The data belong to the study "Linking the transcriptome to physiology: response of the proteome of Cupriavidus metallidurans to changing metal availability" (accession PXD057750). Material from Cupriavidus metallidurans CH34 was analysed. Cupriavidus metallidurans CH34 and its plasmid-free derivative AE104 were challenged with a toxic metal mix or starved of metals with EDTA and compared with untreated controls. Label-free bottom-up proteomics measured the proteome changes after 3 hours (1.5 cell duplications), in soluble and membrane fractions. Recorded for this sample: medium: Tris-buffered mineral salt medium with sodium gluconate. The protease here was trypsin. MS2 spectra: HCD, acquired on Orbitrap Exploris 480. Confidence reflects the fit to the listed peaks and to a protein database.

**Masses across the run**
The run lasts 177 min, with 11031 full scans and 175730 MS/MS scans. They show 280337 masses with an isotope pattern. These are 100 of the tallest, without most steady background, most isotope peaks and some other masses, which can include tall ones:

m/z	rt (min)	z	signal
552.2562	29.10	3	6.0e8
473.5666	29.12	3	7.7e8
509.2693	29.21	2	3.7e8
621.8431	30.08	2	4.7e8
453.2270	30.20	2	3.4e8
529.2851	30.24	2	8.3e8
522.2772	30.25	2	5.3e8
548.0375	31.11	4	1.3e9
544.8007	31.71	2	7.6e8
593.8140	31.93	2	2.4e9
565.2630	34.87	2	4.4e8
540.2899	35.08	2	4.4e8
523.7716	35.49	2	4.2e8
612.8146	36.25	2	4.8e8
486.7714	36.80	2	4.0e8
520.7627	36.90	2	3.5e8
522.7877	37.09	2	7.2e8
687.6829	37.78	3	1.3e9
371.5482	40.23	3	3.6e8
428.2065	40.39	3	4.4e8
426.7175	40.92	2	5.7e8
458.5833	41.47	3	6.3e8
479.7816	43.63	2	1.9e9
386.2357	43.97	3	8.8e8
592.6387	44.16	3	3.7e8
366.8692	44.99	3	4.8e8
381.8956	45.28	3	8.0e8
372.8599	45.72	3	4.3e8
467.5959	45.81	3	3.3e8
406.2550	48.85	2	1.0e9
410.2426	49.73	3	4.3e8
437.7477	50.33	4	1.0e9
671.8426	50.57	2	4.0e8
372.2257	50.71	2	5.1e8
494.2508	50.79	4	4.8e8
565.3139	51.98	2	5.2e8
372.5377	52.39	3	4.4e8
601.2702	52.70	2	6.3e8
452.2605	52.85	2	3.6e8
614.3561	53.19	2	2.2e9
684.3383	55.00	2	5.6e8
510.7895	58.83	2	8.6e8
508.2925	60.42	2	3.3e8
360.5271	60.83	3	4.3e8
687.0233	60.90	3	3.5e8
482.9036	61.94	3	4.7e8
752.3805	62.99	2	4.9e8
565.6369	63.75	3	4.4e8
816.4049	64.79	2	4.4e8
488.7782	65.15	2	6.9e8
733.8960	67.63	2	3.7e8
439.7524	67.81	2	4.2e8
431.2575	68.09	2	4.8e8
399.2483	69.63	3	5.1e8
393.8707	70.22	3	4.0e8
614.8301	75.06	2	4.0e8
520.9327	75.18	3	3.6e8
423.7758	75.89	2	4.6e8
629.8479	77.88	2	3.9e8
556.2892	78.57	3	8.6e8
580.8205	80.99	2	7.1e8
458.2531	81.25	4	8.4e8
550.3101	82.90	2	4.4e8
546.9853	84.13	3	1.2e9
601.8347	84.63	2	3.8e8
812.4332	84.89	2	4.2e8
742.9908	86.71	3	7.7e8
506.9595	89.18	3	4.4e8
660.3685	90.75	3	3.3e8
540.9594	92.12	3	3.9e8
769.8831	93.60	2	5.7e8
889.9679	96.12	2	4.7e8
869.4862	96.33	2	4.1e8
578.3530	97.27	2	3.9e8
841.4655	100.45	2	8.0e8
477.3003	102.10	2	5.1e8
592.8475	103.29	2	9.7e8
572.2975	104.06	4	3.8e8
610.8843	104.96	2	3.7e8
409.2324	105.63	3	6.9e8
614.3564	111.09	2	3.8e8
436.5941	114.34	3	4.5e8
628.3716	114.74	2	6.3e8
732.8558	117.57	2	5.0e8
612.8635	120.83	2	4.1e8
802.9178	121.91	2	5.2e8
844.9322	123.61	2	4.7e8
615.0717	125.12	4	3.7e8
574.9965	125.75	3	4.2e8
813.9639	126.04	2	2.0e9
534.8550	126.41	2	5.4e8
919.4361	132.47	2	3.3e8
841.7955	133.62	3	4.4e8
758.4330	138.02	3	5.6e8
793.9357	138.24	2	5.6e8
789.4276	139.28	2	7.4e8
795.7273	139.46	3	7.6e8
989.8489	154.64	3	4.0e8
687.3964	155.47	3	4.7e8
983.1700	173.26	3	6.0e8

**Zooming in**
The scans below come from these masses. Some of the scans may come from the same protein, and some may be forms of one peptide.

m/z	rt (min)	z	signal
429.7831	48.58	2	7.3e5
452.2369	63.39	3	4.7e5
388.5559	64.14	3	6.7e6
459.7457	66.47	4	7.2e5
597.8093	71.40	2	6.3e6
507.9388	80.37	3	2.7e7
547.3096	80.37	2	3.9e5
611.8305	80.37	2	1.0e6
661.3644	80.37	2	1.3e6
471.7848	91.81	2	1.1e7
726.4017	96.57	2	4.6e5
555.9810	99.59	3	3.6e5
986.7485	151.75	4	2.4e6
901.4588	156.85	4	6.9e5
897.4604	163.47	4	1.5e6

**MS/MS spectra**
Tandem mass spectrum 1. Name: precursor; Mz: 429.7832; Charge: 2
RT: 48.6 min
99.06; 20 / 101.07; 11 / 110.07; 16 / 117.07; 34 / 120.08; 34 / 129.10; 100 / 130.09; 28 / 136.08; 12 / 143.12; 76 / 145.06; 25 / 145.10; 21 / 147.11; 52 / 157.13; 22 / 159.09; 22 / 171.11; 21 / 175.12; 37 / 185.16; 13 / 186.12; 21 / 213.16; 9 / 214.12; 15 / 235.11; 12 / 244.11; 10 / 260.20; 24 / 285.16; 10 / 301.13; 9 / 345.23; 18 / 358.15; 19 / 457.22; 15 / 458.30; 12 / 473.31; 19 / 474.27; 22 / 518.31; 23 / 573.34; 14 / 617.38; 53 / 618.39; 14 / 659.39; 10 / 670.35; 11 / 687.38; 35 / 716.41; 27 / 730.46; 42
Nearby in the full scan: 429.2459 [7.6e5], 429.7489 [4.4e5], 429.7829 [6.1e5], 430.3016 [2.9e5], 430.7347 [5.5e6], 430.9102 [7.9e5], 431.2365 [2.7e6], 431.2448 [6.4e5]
Ranked matches:
1) KLVLMVR | near certain
Assignments: 175.12 is y1; 518.31 is y4; 617.38 is y5; 730.46 is y6

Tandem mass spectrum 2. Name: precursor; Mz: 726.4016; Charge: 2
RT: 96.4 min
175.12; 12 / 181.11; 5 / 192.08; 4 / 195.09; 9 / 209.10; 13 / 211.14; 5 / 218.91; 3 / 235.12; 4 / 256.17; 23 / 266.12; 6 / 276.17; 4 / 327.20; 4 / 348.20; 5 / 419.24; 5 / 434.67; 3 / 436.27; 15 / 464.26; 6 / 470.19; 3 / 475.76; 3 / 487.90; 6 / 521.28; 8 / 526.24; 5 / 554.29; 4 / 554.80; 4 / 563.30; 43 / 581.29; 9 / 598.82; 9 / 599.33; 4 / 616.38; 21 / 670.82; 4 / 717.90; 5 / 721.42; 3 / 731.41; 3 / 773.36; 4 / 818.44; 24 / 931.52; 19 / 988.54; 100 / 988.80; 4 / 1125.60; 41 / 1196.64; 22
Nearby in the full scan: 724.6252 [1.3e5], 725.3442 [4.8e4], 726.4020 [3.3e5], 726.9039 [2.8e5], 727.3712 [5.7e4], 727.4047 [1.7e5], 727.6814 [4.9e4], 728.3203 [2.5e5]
Ranked matches:
1) AAIAHGLSDNLITR | near certain
Assignments: 175.12 is y1; 181.11 is int. AH-CO; 195.09 is int. HG; 209.10 is int. AH; 256.17 is b3; 266.12 is int. AHG; 276.17 is y2; 327.20 is b4; 436.27 is a5; 464.26 is b5; 521.28 is b6; 554.29 is y10-H2O^2+; 554.80 is y10-NH3^2+; 563.30 is y10^2+; 598.82 is y11^2+; 616.38 is y5; 731.41 is y6; 818.44 is y7; 931.52 is y8; 988.54 is y9; 1125.60 is y10; 1196.64 is y11

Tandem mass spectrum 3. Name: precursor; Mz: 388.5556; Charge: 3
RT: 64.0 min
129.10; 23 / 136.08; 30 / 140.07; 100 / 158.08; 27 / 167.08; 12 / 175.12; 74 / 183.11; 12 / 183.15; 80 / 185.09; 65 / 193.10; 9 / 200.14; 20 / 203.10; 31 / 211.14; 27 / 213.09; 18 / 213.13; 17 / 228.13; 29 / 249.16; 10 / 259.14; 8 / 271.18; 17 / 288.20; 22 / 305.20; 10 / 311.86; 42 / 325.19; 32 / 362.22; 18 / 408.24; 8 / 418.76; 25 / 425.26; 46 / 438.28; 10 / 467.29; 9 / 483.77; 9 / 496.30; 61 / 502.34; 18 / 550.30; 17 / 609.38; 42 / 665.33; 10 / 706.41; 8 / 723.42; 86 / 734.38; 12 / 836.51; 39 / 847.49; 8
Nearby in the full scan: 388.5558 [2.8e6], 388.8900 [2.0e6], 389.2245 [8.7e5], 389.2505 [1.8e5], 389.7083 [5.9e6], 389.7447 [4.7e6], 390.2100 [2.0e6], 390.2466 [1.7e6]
Ranked matches:
1) ETPLNLAHLR | near certain
Assignments: 175.12 is y1; 183.15 is int. PL-CO; 200.14 is int. LN-CO; 203.10 is a2; 211.14 is int. PL; 213.09 is b2-H2O; 213.13 is y3^2+; 228.13 is int. LN; 288.20 is y2; 305.20 is y5^2+; 311.86 is y8^3+; 325.19 is int. PLN; 362.22 is y6^2+; 408.24 is y3-NH3; 418.76 is y7^2+; 425.26 is y3; 496.30 is y4; 609.38 is y5; 723.42 is y6; 836.51 is y7

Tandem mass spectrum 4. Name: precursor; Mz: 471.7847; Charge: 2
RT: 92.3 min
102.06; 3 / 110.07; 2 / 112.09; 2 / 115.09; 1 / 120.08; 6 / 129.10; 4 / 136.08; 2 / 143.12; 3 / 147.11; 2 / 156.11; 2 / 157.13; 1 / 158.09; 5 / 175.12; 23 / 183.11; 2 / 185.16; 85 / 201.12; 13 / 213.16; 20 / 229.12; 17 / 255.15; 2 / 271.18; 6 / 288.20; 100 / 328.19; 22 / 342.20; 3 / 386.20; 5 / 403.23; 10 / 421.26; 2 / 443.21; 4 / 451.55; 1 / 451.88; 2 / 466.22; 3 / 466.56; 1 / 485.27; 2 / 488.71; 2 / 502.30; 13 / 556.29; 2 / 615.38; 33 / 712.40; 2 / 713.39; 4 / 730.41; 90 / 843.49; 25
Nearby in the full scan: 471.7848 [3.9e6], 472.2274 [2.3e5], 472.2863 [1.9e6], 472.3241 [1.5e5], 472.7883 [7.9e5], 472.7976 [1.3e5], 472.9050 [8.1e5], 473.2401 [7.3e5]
Ranked matches:
1) VLDLVDLR | near certain
Assignments: 112.09 is imm R-NH3; 158.09 is y1-NH3; 175.12 is y1; 185.16 is a2; 201.12 is int. LD-CO; 213.16 is b2; 229.12 is int. LD; 271.18 is y2-NH3; 288.20 is y2; 328.19 is b3; 342.20 is int. LDL; 386.20 is y3-NH3; 403.23 is y3; 443.21 is int. DLVD; 485.27 is y4-NH3; 502.30 is y4; 615.38 is y5; 712.40 is y6-H2O; 730.41 is y6; 843.49 is y7

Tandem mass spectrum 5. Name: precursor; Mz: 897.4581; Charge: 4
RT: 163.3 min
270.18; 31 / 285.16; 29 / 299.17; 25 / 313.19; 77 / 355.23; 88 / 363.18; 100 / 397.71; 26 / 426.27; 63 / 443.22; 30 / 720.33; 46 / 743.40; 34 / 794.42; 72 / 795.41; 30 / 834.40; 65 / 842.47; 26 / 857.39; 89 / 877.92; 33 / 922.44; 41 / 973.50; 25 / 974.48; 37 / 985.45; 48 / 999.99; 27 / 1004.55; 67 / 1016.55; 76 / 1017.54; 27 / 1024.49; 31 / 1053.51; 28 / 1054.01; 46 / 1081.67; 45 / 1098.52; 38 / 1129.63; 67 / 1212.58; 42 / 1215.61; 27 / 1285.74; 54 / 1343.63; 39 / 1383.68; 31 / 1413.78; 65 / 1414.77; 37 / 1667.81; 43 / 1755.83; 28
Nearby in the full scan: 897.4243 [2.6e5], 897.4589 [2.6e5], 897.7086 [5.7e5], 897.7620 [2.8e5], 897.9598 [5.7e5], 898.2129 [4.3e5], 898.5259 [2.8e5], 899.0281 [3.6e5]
Ranked matches:
1) LLQALQGVADVETHLLMSPAGVMNLQHELDMGR | very likely
Assignments: 285.16 is int. QGV; 299.17 is int. LQG; 313.19 is int. LQA; 355.23 is b3; 363.18 is y3; 426.27 is b4; 720.33 is y6; 834.40 is y15^2+; 842.47 is b16-H2O^2+; 857.39 is y7; 877.92 is y16^2+; 985.45 is y8; 999.99 is y18^2+; 1098.52 is y9; 1212.58 is y10; 1343.63 is y11; 1667.81 is y15

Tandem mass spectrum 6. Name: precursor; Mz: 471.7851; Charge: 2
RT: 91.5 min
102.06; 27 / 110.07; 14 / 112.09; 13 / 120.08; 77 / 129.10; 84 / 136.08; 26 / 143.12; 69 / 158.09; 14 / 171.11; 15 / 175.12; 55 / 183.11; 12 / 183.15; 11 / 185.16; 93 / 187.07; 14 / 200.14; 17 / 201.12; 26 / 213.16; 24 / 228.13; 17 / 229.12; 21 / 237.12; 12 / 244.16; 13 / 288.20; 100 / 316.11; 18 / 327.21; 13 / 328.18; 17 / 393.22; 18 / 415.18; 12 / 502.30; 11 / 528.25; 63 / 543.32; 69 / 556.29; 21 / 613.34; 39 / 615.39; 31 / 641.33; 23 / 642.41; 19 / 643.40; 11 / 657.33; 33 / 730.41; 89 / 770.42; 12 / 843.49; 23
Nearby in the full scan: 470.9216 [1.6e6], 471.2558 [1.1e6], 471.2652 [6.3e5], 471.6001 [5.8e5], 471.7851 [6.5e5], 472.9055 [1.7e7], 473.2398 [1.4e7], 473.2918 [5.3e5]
The same precursor as scan 4. The peaks in common include that scan's b2, b3, y1, y2, y4, y5, y6 and y7.
Ranked matches:
1) VLDLVDLR | near certain
Assignments: 112.09 is imm R-NH3; 158.09 is y1-NH3; 175.12 is y1; 185.16 is a2; 213.16 is b2; 288.20 is y2; 328.18 is b3; 502.30 is y4; 615.39 is y5; 730.41 is y6; 843.49 is y7
Probably co-isolated: RAGADGILTYFAR/3 at m/z 470.92, with 393.22 is y3; 528.25 is b6; 556.29 is y4; 641.33 is b7; 657.33 is y5; 770.42 is y6

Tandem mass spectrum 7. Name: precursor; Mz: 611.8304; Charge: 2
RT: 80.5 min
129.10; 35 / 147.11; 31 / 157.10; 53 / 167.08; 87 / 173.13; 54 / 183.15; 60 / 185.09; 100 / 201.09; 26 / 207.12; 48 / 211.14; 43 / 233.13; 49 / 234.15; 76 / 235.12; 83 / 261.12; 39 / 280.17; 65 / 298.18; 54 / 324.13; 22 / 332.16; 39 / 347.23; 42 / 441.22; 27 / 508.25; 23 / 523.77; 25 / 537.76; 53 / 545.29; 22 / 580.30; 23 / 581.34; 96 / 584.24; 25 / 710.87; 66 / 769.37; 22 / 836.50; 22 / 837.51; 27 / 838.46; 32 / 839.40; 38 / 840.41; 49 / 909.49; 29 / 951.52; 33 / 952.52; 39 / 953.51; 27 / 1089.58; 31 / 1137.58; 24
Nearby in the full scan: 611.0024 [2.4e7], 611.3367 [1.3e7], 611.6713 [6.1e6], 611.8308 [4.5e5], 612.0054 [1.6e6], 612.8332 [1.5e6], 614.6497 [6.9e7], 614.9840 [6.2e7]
Ranked matches:
1) EALADVVHNVR | toss-up
Assignments: 201.09 is b2; 838.46 is y7; 909.49 is y8

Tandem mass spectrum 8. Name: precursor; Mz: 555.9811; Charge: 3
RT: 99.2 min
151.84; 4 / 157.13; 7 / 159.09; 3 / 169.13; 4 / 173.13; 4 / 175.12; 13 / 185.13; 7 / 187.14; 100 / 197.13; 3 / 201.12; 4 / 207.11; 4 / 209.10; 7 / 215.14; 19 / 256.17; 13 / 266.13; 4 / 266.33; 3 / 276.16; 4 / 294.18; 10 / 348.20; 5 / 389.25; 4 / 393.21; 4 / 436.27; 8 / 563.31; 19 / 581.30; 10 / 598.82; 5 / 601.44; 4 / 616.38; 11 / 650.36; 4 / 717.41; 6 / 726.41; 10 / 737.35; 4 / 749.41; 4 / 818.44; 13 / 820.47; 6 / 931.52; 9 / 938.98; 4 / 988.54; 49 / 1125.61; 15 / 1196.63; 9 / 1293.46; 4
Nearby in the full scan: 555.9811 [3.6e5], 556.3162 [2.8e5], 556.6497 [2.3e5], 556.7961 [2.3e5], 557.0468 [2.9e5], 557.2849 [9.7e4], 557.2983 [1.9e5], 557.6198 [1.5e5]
Compared with scan 2, the neutral mass is about 214.13 Da heavier. Recurring here: scan 2's y5, y7, y8, y9, y10, y10^2+, y11 and y11^2+.
Ranked matches:
1) TLAAIAHGLSDNLITR | near certain
Assignments: 157.13 is int. LA-CO; 173.13 is int. LS-CO; 175.12 is y1; 185.13 is int. LA; 187.14 is a2; 197.13 is b2-H2O; 201.12 is int. LS; 209.10 is int. AH; 215.14 is b2; 256.17 is int. LAA; 266.13 is int. AHG; 276.16 is y2; 389.25 is y3; 563.31 is y10^2+; 598.82 is y11^2+; 616.38 is y5; 717.41 is b8-H2O; 726.41 is y14^2+; 818.44 is y7; 931.52 is y8; 988.54 is y9; 1125.61 is y10; 1196.63 is y11

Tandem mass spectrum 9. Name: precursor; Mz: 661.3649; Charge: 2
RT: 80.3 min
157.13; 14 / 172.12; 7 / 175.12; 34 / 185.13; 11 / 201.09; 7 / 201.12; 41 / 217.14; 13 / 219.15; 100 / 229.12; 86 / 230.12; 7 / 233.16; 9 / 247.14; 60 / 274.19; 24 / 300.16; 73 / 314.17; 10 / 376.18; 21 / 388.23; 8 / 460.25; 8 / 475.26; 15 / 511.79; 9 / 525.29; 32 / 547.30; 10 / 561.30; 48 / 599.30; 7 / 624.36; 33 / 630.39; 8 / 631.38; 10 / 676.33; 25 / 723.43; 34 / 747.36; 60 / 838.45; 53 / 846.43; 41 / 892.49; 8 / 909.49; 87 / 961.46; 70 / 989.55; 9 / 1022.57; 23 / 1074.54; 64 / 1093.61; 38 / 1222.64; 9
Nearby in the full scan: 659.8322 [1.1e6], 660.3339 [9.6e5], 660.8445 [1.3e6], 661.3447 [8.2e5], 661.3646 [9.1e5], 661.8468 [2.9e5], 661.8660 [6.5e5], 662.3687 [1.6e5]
Ranked matches:
1) VEALADVVHNVR | near certain
Assignments: 157.13 is int. AL-CO; 175.12 is y1; 185.13 is int. AL; 201.09 is int. EA; 201.12 is a2; 229.12 is b2; 274.19 is y2; 300.16 is b3; 314.17 is int. EAL; 388.23 is y3; 511.79 is y9^2+; 525.29 is y4; 547.30 is y10^2+; 599.30 is b6; 624.36 is y5; 723.43 is y6; 838.45 is y7; 909.49 is y8; 1022.57 is y9; 1093.61 is y10; 1222.64 is y11

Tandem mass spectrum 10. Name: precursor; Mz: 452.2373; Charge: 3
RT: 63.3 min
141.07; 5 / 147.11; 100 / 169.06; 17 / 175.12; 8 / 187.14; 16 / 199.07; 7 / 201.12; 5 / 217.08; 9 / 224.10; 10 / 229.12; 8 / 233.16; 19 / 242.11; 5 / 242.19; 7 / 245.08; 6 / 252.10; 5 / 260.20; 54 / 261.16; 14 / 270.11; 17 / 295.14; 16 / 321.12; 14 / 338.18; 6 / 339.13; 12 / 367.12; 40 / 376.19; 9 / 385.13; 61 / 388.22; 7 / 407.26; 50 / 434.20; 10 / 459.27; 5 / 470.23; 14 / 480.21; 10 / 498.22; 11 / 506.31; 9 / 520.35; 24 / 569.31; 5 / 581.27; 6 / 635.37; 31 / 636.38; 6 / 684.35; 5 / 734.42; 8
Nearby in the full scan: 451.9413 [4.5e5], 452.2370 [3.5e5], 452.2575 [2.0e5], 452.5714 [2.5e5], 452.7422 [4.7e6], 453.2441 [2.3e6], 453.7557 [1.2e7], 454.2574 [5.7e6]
Ranked matches:
1) TIDELVDHTVGR | toss-up
Assignments: 175.12 is y1; 187.14 is a2; 569.31 is y5; 684.35 is y6

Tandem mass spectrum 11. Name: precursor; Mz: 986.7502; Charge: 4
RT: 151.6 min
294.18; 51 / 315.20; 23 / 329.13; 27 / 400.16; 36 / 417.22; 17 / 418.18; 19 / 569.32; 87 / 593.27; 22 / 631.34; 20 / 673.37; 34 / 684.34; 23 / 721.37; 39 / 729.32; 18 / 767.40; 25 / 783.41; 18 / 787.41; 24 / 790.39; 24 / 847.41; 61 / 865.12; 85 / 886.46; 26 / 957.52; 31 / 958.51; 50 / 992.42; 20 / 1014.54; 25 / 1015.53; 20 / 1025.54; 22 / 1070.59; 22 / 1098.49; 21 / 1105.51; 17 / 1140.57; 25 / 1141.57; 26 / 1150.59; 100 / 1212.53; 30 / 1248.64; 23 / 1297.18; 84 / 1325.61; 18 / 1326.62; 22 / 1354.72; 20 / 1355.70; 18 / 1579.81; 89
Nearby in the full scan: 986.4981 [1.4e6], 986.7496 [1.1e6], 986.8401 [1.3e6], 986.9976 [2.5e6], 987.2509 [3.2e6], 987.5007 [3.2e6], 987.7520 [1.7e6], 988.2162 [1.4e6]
Ranked matches:
1) NMTAVTEMGGIVFPPVPGFYQKPQTIDELVDHTVGR | very likely
Assignments: 294.18 is int. PPV; 329.13 is b3-H2O; 400.16 is b4-H2O; 418.18 is b4; 569.32 is y5; 684.34 is y6; 721.37 is int. PGFYQK; 729.32 is b7-H2O; 767.40 is y20^3+; 783.41 is y7; 790.39 is y14^2+; 865.12 is y23^3+; 992.42 is b10; 1025.54 is y9; 1105.51 is b11; 1140.57 is y10; 1141.57 is y20-H2O^2+; 1150.59 is y20^2+; 1248.64 is y22^2+; 1297.18 is y23^2+; 1354.72 is y12; 1579.81 is y14

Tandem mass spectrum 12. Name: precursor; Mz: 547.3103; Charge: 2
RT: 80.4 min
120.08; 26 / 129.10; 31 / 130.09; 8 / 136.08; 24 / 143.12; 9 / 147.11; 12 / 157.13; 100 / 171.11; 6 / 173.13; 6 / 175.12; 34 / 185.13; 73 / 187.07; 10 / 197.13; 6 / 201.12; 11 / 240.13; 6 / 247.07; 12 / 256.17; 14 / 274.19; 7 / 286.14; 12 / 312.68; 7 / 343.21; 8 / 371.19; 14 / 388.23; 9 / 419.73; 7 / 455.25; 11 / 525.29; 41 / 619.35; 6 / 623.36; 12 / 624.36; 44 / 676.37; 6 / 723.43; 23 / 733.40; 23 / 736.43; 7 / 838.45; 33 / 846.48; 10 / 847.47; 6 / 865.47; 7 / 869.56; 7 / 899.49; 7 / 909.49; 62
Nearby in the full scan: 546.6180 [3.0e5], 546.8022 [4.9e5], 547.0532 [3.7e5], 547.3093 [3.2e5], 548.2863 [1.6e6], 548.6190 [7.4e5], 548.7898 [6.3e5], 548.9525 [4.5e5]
Relative to scan 9, this peptide measures about 228.11 Da lighter. The two peak together, so the shorter may have broken off the longer in the ion source. Recurring here: that scan's y1, y2, y3, y4, y5, y6, y7 and y8. Moved by the same mass: scan 9's b6 to 371.19 (b4 here).
Ranked matches:
1) ALADVVHNVR | near certain
Assignments: 157.13 is a2; 175.12 is y1; 185.13 is b2; 187.07 is int. AD; 256.17 is b3; 274.19 is y2; 286.14 is int. ADV; 312.68 is y5^2+; 371.19 is b4; 388.23 is y3; 419.73 is y7^2+; 455.25 is y8^2+; 525.29 is y4; 624.36 is y5; 723.43 is y6; 838.45 is y7; 909.49 is y8

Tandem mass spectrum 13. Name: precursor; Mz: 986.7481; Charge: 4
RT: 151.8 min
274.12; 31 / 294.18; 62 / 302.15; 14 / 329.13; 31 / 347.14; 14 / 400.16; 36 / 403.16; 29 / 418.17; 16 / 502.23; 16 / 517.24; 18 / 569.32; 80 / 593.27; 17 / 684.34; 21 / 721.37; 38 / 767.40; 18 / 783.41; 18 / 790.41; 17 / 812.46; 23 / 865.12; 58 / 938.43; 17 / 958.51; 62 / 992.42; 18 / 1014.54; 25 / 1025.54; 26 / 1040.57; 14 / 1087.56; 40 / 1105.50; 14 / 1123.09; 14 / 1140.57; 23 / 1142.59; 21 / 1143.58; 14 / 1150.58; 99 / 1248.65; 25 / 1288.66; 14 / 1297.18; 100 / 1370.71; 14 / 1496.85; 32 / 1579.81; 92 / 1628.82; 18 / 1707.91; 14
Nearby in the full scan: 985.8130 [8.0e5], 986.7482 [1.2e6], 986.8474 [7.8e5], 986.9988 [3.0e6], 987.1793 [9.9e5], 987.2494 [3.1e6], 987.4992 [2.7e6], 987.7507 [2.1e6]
Same precursor as scan 11 and at about the same time. Shared peaks include scan 11's y10, y14, y14^2+, y20^2+, y20^3+, y22^2+, y23^2+ and y23^3+.
Ranked matches:
1) NMTAVTEMGGIVFPPVPGFYQKPQTIDELVDHTVGR | very likely
Assignments: 294.18 is int. PPV; 302.15 is int. PGF; 329.13 is b3-H2O; 347.14 is b3; 400.16 is b4-H2O; 418.17 is b4; 517.24 is b5; 569.32 is y5; 593.27 is int. PGFYQ; 684.34 is y6; 721.37 is int. PGFYQK; 767.40 is y20^3+; 783.41 is y7; 790.41 is y14^2+; 865.12 is y23^3+; 992.42 is b10; 1025.54 is y9; 1105.50 is b11; 1140.57 is y10; 1150.58 is y20^2+; 1248.65 is y22^2+; 1288.66 is y23-NH3^2+; 1297.18 is y23^2+; 1370.71 is y24^2+; 1579.81 is y14; 1707.91 is y15

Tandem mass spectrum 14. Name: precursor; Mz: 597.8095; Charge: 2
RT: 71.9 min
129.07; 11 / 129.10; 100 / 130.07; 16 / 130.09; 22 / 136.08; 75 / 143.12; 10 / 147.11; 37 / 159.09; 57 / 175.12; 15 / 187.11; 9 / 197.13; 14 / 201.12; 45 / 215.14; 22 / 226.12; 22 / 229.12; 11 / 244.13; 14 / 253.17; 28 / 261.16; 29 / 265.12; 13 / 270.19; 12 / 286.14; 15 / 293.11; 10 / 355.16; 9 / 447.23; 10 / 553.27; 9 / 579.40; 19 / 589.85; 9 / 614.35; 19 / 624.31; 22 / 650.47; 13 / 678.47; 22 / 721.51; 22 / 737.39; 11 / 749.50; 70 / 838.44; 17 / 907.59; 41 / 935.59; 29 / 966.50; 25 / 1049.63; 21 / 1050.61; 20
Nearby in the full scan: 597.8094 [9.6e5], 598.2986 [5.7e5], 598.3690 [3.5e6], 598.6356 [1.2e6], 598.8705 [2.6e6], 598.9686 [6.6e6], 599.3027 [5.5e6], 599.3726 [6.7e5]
Ranked matches:
1) DIGATIASGSFR | near certain
Assignments: 175.12 is y1; 201.12 is a2; 229.12 is b2; 286.14 is b3; 553.27 is y5; 624.31 is y6; 737.39 is y7; 838.44 is y8; 966.50 is y10
Probably co-isolated: LRPIVVAWNK/2 at m/z 598.37, with 147.11 is y1; 261.16 is y2; 270.19 is b2; 447.23 is y3; 579.40 is b5; 749.50 is b7; 1049.63 is b9

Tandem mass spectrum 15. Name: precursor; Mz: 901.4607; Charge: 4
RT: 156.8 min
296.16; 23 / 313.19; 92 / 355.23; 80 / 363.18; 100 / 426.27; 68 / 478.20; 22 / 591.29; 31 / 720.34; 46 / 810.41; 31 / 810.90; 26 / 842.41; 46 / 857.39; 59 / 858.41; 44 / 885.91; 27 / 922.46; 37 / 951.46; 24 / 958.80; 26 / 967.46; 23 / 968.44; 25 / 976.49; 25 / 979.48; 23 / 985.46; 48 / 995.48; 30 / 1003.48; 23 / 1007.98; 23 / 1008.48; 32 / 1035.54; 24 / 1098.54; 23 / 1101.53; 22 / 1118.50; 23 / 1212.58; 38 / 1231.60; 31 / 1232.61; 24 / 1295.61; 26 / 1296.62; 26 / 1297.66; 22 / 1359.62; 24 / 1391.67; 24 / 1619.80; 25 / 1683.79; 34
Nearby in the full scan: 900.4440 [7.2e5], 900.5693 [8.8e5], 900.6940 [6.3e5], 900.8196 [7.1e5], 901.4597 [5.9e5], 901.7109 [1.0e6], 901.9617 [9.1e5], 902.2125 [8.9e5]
Against scan 5, the neutral mass is about 16.01 Da heavier. Shared peaks include that scan's b3, b4, y3, y6, y7, y8, y9 and y10. Moved by the same mass, divided by the ion's charge: scan 5's y11 to 1359.62, y15 to 1683.79, y15^2+ to 842.41, y16^2+ to 885.91, y18^2+ to 1007.98.
Ranked matches:
1) LLQALQGVADVETHLLMSPAGVM[+15.9949]NLQHELDMGR | very likely
Assignments: 313.19 is int. LQA; 355.23 is b3; 363.18 is y3; 426.27 is b4; 478.20 is y4; 591.29 is y5; 720.34 is y6; 842.41 is y15^2+; 857.39 is y7; 885.91 is y16^2+; 968.44 is y8-NH3; 979.48 is y27^3+; 985.46 is y8; 1007.98 is y18^2+; 1008.48 is y18^2+ isotope; 1035.54 is b20-H2O^2+; 1098.54 is y9; 1212.58 is y10; 1359.62 is y11; 1619.80 is y15-CH4SO; 1683.79 is y15

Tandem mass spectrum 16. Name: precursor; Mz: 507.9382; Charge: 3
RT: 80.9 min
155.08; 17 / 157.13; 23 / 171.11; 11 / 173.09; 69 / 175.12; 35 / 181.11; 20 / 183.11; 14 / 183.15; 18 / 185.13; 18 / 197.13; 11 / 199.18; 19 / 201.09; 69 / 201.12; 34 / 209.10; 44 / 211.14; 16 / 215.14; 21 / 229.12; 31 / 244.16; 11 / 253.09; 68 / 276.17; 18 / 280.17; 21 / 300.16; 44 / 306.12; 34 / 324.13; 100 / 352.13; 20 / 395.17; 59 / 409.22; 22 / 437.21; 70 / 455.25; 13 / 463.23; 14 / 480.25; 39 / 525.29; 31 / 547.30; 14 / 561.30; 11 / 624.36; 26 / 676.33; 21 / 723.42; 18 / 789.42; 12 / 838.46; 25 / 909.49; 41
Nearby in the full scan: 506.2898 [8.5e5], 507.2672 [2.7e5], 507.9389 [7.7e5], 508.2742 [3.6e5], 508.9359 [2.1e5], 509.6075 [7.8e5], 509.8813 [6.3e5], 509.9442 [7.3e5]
Compared with scan 9, the neutral mass is about 200.08 Da heavier. The two peak together, so the shorter may have broken off the longer in the ion source. Recurring here: that scan's y1, y4, y5, y6, y7 and y8.
Ranked matches:
1) AEVEALADVVHNVR | near certain
Assignments: 173.09 is a2; 175.12 is y1; 201.09 is b2; 300.16 is b3; 455.25 is y8^2+; 525.29 is y4; 624.36 is y5; 723.42 is y6; 838.46 is y7; 909.49 is y8

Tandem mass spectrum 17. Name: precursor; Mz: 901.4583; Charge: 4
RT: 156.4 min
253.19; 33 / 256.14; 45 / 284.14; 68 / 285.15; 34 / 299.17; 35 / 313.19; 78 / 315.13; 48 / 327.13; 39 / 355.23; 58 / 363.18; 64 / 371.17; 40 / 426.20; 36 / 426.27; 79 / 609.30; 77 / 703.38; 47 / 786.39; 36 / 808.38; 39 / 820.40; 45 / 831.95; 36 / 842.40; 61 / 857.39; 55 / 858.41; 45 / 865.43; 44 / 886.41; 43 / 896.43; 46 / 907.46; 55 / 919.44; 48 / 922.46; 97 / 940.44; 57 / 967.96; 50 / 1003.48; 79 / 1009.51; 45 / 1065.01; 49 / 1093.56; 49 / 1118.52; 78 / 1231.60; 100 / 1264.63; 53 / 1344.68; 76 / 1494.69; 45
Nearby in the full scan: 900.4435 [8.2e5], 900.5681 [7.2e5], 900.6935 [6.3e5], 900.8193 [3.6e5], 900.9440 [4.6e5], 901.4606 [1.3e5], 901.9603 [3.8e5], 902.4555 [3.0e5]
Same precursor as scan 15 and at about the same time. Shared peaks include that scan's b3, b4, y3, y7 and y15^2+.
Ranked matches:
1) LLQALQGVADVETHLLMSPAGVM[+15.9949]NLQHELDMGR | toss-up
Assignments: 355.23 is b3; 363.18 is y3; 426.27 is b4; 842.40 is y15^2+; 857.39 is y7; 865.43 is y23^3+

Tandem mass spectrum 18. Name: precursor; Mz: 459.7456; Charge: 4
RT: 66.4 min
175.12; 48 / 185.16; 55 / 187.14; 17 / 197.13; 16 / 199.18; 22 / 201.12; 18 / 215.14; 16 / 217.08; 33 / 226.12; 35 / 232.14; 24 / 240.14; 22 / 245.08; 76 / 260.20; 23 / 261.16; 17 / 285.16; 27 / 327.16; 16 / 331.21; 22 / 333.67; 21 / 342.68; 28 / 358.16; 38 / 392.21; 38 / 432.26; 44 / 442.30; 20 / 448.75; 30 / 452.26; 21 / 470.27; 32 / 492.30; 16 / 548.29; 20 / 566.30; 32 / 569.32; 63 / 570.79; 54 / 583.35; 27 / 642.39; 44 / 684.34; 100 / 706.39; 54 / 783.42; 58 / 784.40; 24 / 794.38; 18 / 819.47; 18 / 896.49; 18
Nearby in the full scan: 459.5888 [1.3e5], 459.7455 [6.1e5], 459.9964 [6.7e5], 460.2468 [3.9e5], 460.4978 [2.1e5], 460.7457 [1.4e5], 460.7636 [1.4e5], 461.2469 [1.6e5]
Relative to scan 13, this peptide measures about 2108.01 Da lighter. Shared peaks include that scan's y5, y6 and y7.
Ranked matches:
1) QKPQTIDELVDHTVGR | near certain
Assignments: 175.12 is y1; 187.14 is int. TI-CO; 197.13 is int. TI-H2O; 201.12 is int. TV; 215.14 is int. TI; 217.08 is int. DE-CO; 226.12 is int. PQ; 232.14 is y2; 240.14 is b2-NH3; 245.08 is int. DE; 285.16 is y5^2+; 327.16 is int. PQT; 331.21 is y3; 333.67 is y6-H2O^2+; 342.68 is y6^2+; 358.16 is int. IDE; 392.21 is y7^2+; 432.26 is y4; 448.75 is y8^2+; 569.32 is y5; 570.79 is y10^2+; 684.34 is y6; 783.42 is y7; 896.49 is y8

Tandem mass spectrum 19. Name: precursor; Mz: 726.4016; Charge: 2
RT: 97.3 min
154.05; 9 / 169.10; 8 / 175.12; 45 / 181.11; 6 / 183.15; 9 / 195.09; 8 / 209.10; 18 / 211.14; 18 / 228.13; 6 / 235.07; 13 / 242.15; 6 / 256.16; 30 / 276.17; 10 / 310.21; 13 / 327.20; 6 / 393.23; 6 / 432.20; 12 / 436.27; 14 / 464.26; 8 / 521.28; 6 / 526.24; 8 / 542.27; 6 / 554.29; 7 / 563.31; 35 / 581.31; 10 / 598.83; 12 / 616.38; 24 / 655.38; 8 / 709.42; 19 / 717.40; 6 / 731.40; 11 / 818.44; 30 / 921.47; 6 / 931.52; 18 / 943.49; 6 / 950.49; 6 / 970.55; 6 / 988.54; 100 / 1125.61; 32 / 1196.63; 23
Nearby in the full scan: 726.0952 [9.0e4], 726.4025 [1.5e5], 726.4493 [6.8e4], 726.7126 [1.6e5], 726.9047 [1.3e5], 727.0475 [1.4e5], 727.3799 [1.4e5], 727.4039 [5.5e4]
Same precursor as scan 2. Shared peaks include scan 2's y6, y7, y8, y9, y10, y10^2+, y11 and y11^2+.
Ranked matches:
1) AAIAHGLSDNLITR | near certain
Assignments: 175.12 is y1; 181.11 is int. AH-CO; 195.09 is int. HG; 209.10 is int. AH; 228.13 is int. NL; 256.16 is b3; 276.17 is y2; 327.20 is b4; 393.23 is int. AIAH; 436.27 is a5; 464.26 is b5; 521.28 is b6; 554.29 is y10-H2O^2+; 563.31 is y10^2+; 598.83 is y11^2+; 616.38 is y5; 655.38 is y12^2+; 717.40 is prec-H2O^2+; 731.40 is y6; 818.44 is y7; 931.52 is y8; 970.55 is y9-H2O; 988.54 is y9; 1125.61 is y10; 1196.63 is y11

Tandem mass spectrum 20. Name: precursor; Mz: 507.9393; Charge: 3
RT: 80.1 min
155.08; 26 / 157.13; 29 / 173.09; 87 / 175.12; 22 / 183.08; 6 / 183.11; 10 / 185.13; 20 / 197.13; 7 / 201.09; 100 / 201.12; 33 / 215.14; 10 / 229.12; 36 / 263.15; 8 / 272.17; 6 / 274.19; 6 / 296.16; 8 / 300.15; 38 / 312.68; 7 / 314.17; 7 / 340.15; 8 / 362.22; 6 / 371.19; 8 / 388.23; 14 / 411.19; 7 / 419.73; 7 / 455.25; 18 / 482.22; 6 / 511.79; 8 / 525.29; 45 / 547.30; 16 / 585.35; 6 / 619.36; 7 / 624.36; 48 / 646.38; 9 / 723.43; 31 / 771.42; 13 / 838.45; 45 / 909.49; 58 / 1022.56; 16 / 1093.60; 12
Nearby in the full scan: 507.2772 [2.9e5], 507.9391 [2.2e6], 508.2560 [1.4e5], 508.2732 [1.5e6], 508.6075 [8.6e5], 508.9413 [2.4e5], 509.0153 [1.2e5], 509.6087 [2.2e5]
The same precursor as scan 16. Shared peaks include that scan's b3, y1, y4, y5, y6, y7, y8 and y8^2+.
Ranked matches:
1) AEVEALADVVHNVR | near certain
Assignments: 157.13 is int. AL-CO; 173.09 is a2; 175.12 is y1; 183.08 is b2-H2O; 185.13 is int. AL; 201.09 is b2; 201.12 is int. EV-CO; 229.12 is int. EV; 263.15 is y4^2+; 274.19 is y2; 296.16 is int. EAL-H2O; 300.15 is b3; 312.68 is y5^2+; 314.17 is int. EAL; 362.22 is y6^2+; 371.19 is int. ALAD; 388.23 is y3; 411.19 is b4-H2O; 419.73 is y7^2+; 455.25 is y8^2+; 482.22 is b5-H2O; 511.79 is y9^2+; 525.29 is y4; 547.30 is y10^2+; 624.36 is y5; 723.43 is y6; 838.45 is y7; 909.49 is y8; 1022.56 is y9

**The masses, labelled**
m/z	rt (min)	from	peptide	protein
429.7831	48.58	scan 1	KLVLMVR	ubiX
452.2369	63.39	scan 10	TIDELVDHTVGR (uncertain)	ubiX, if the peptide is right
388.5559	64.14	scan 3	ETPLNLAHLR	ubiX
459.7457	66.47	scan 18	QKPQTIDELVDHTVGR	ubiX
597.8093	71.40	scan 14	DIGATIASGSFR	ubiX
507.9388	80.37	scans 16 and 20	AEVEALADVVHNVR	ubiX
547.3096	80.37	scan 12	ALADVVHNVR	ubiX
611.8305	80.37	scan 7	EALADVVHNVR (only a guess)	ubiX, if the peptide is right
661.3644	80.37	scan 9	VEALADVVHNVR	ubiX
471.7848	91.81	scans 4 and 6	VLDLVDLR	ubiX
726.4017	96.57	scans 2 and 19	AAIAHGLSDNLITR	ubiX
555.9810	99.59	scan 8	TLAAIAHGLSDNLITR	ubiX
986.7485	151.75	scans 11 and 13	NMTAVTEMGGIVFPPVPGFYQKPQTIDELVDHTVGR	ubiX
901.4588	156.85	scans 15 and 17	LLQALQGVADVETHLLMSPAGVM[+15.9949]NLQHELDMGR	ubiX
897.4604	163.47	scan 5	LLQALQGVADVETHLLMSPAGVMNLQHELDMGR	ubiX

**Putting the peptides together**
- Scans 1, 2, 3, 4, 5, 6, 8, 9, 11, 12, 13, 14, 15, 16, 18, 19 and 20: 12 peptides of Flavin prenyltransferase UbiX (ubiX, Q1LIE9). These scans cover residues 28-86, 99-114 and 125-185 of its 204 residues. Scans 7, 10 and 17 may belong here too.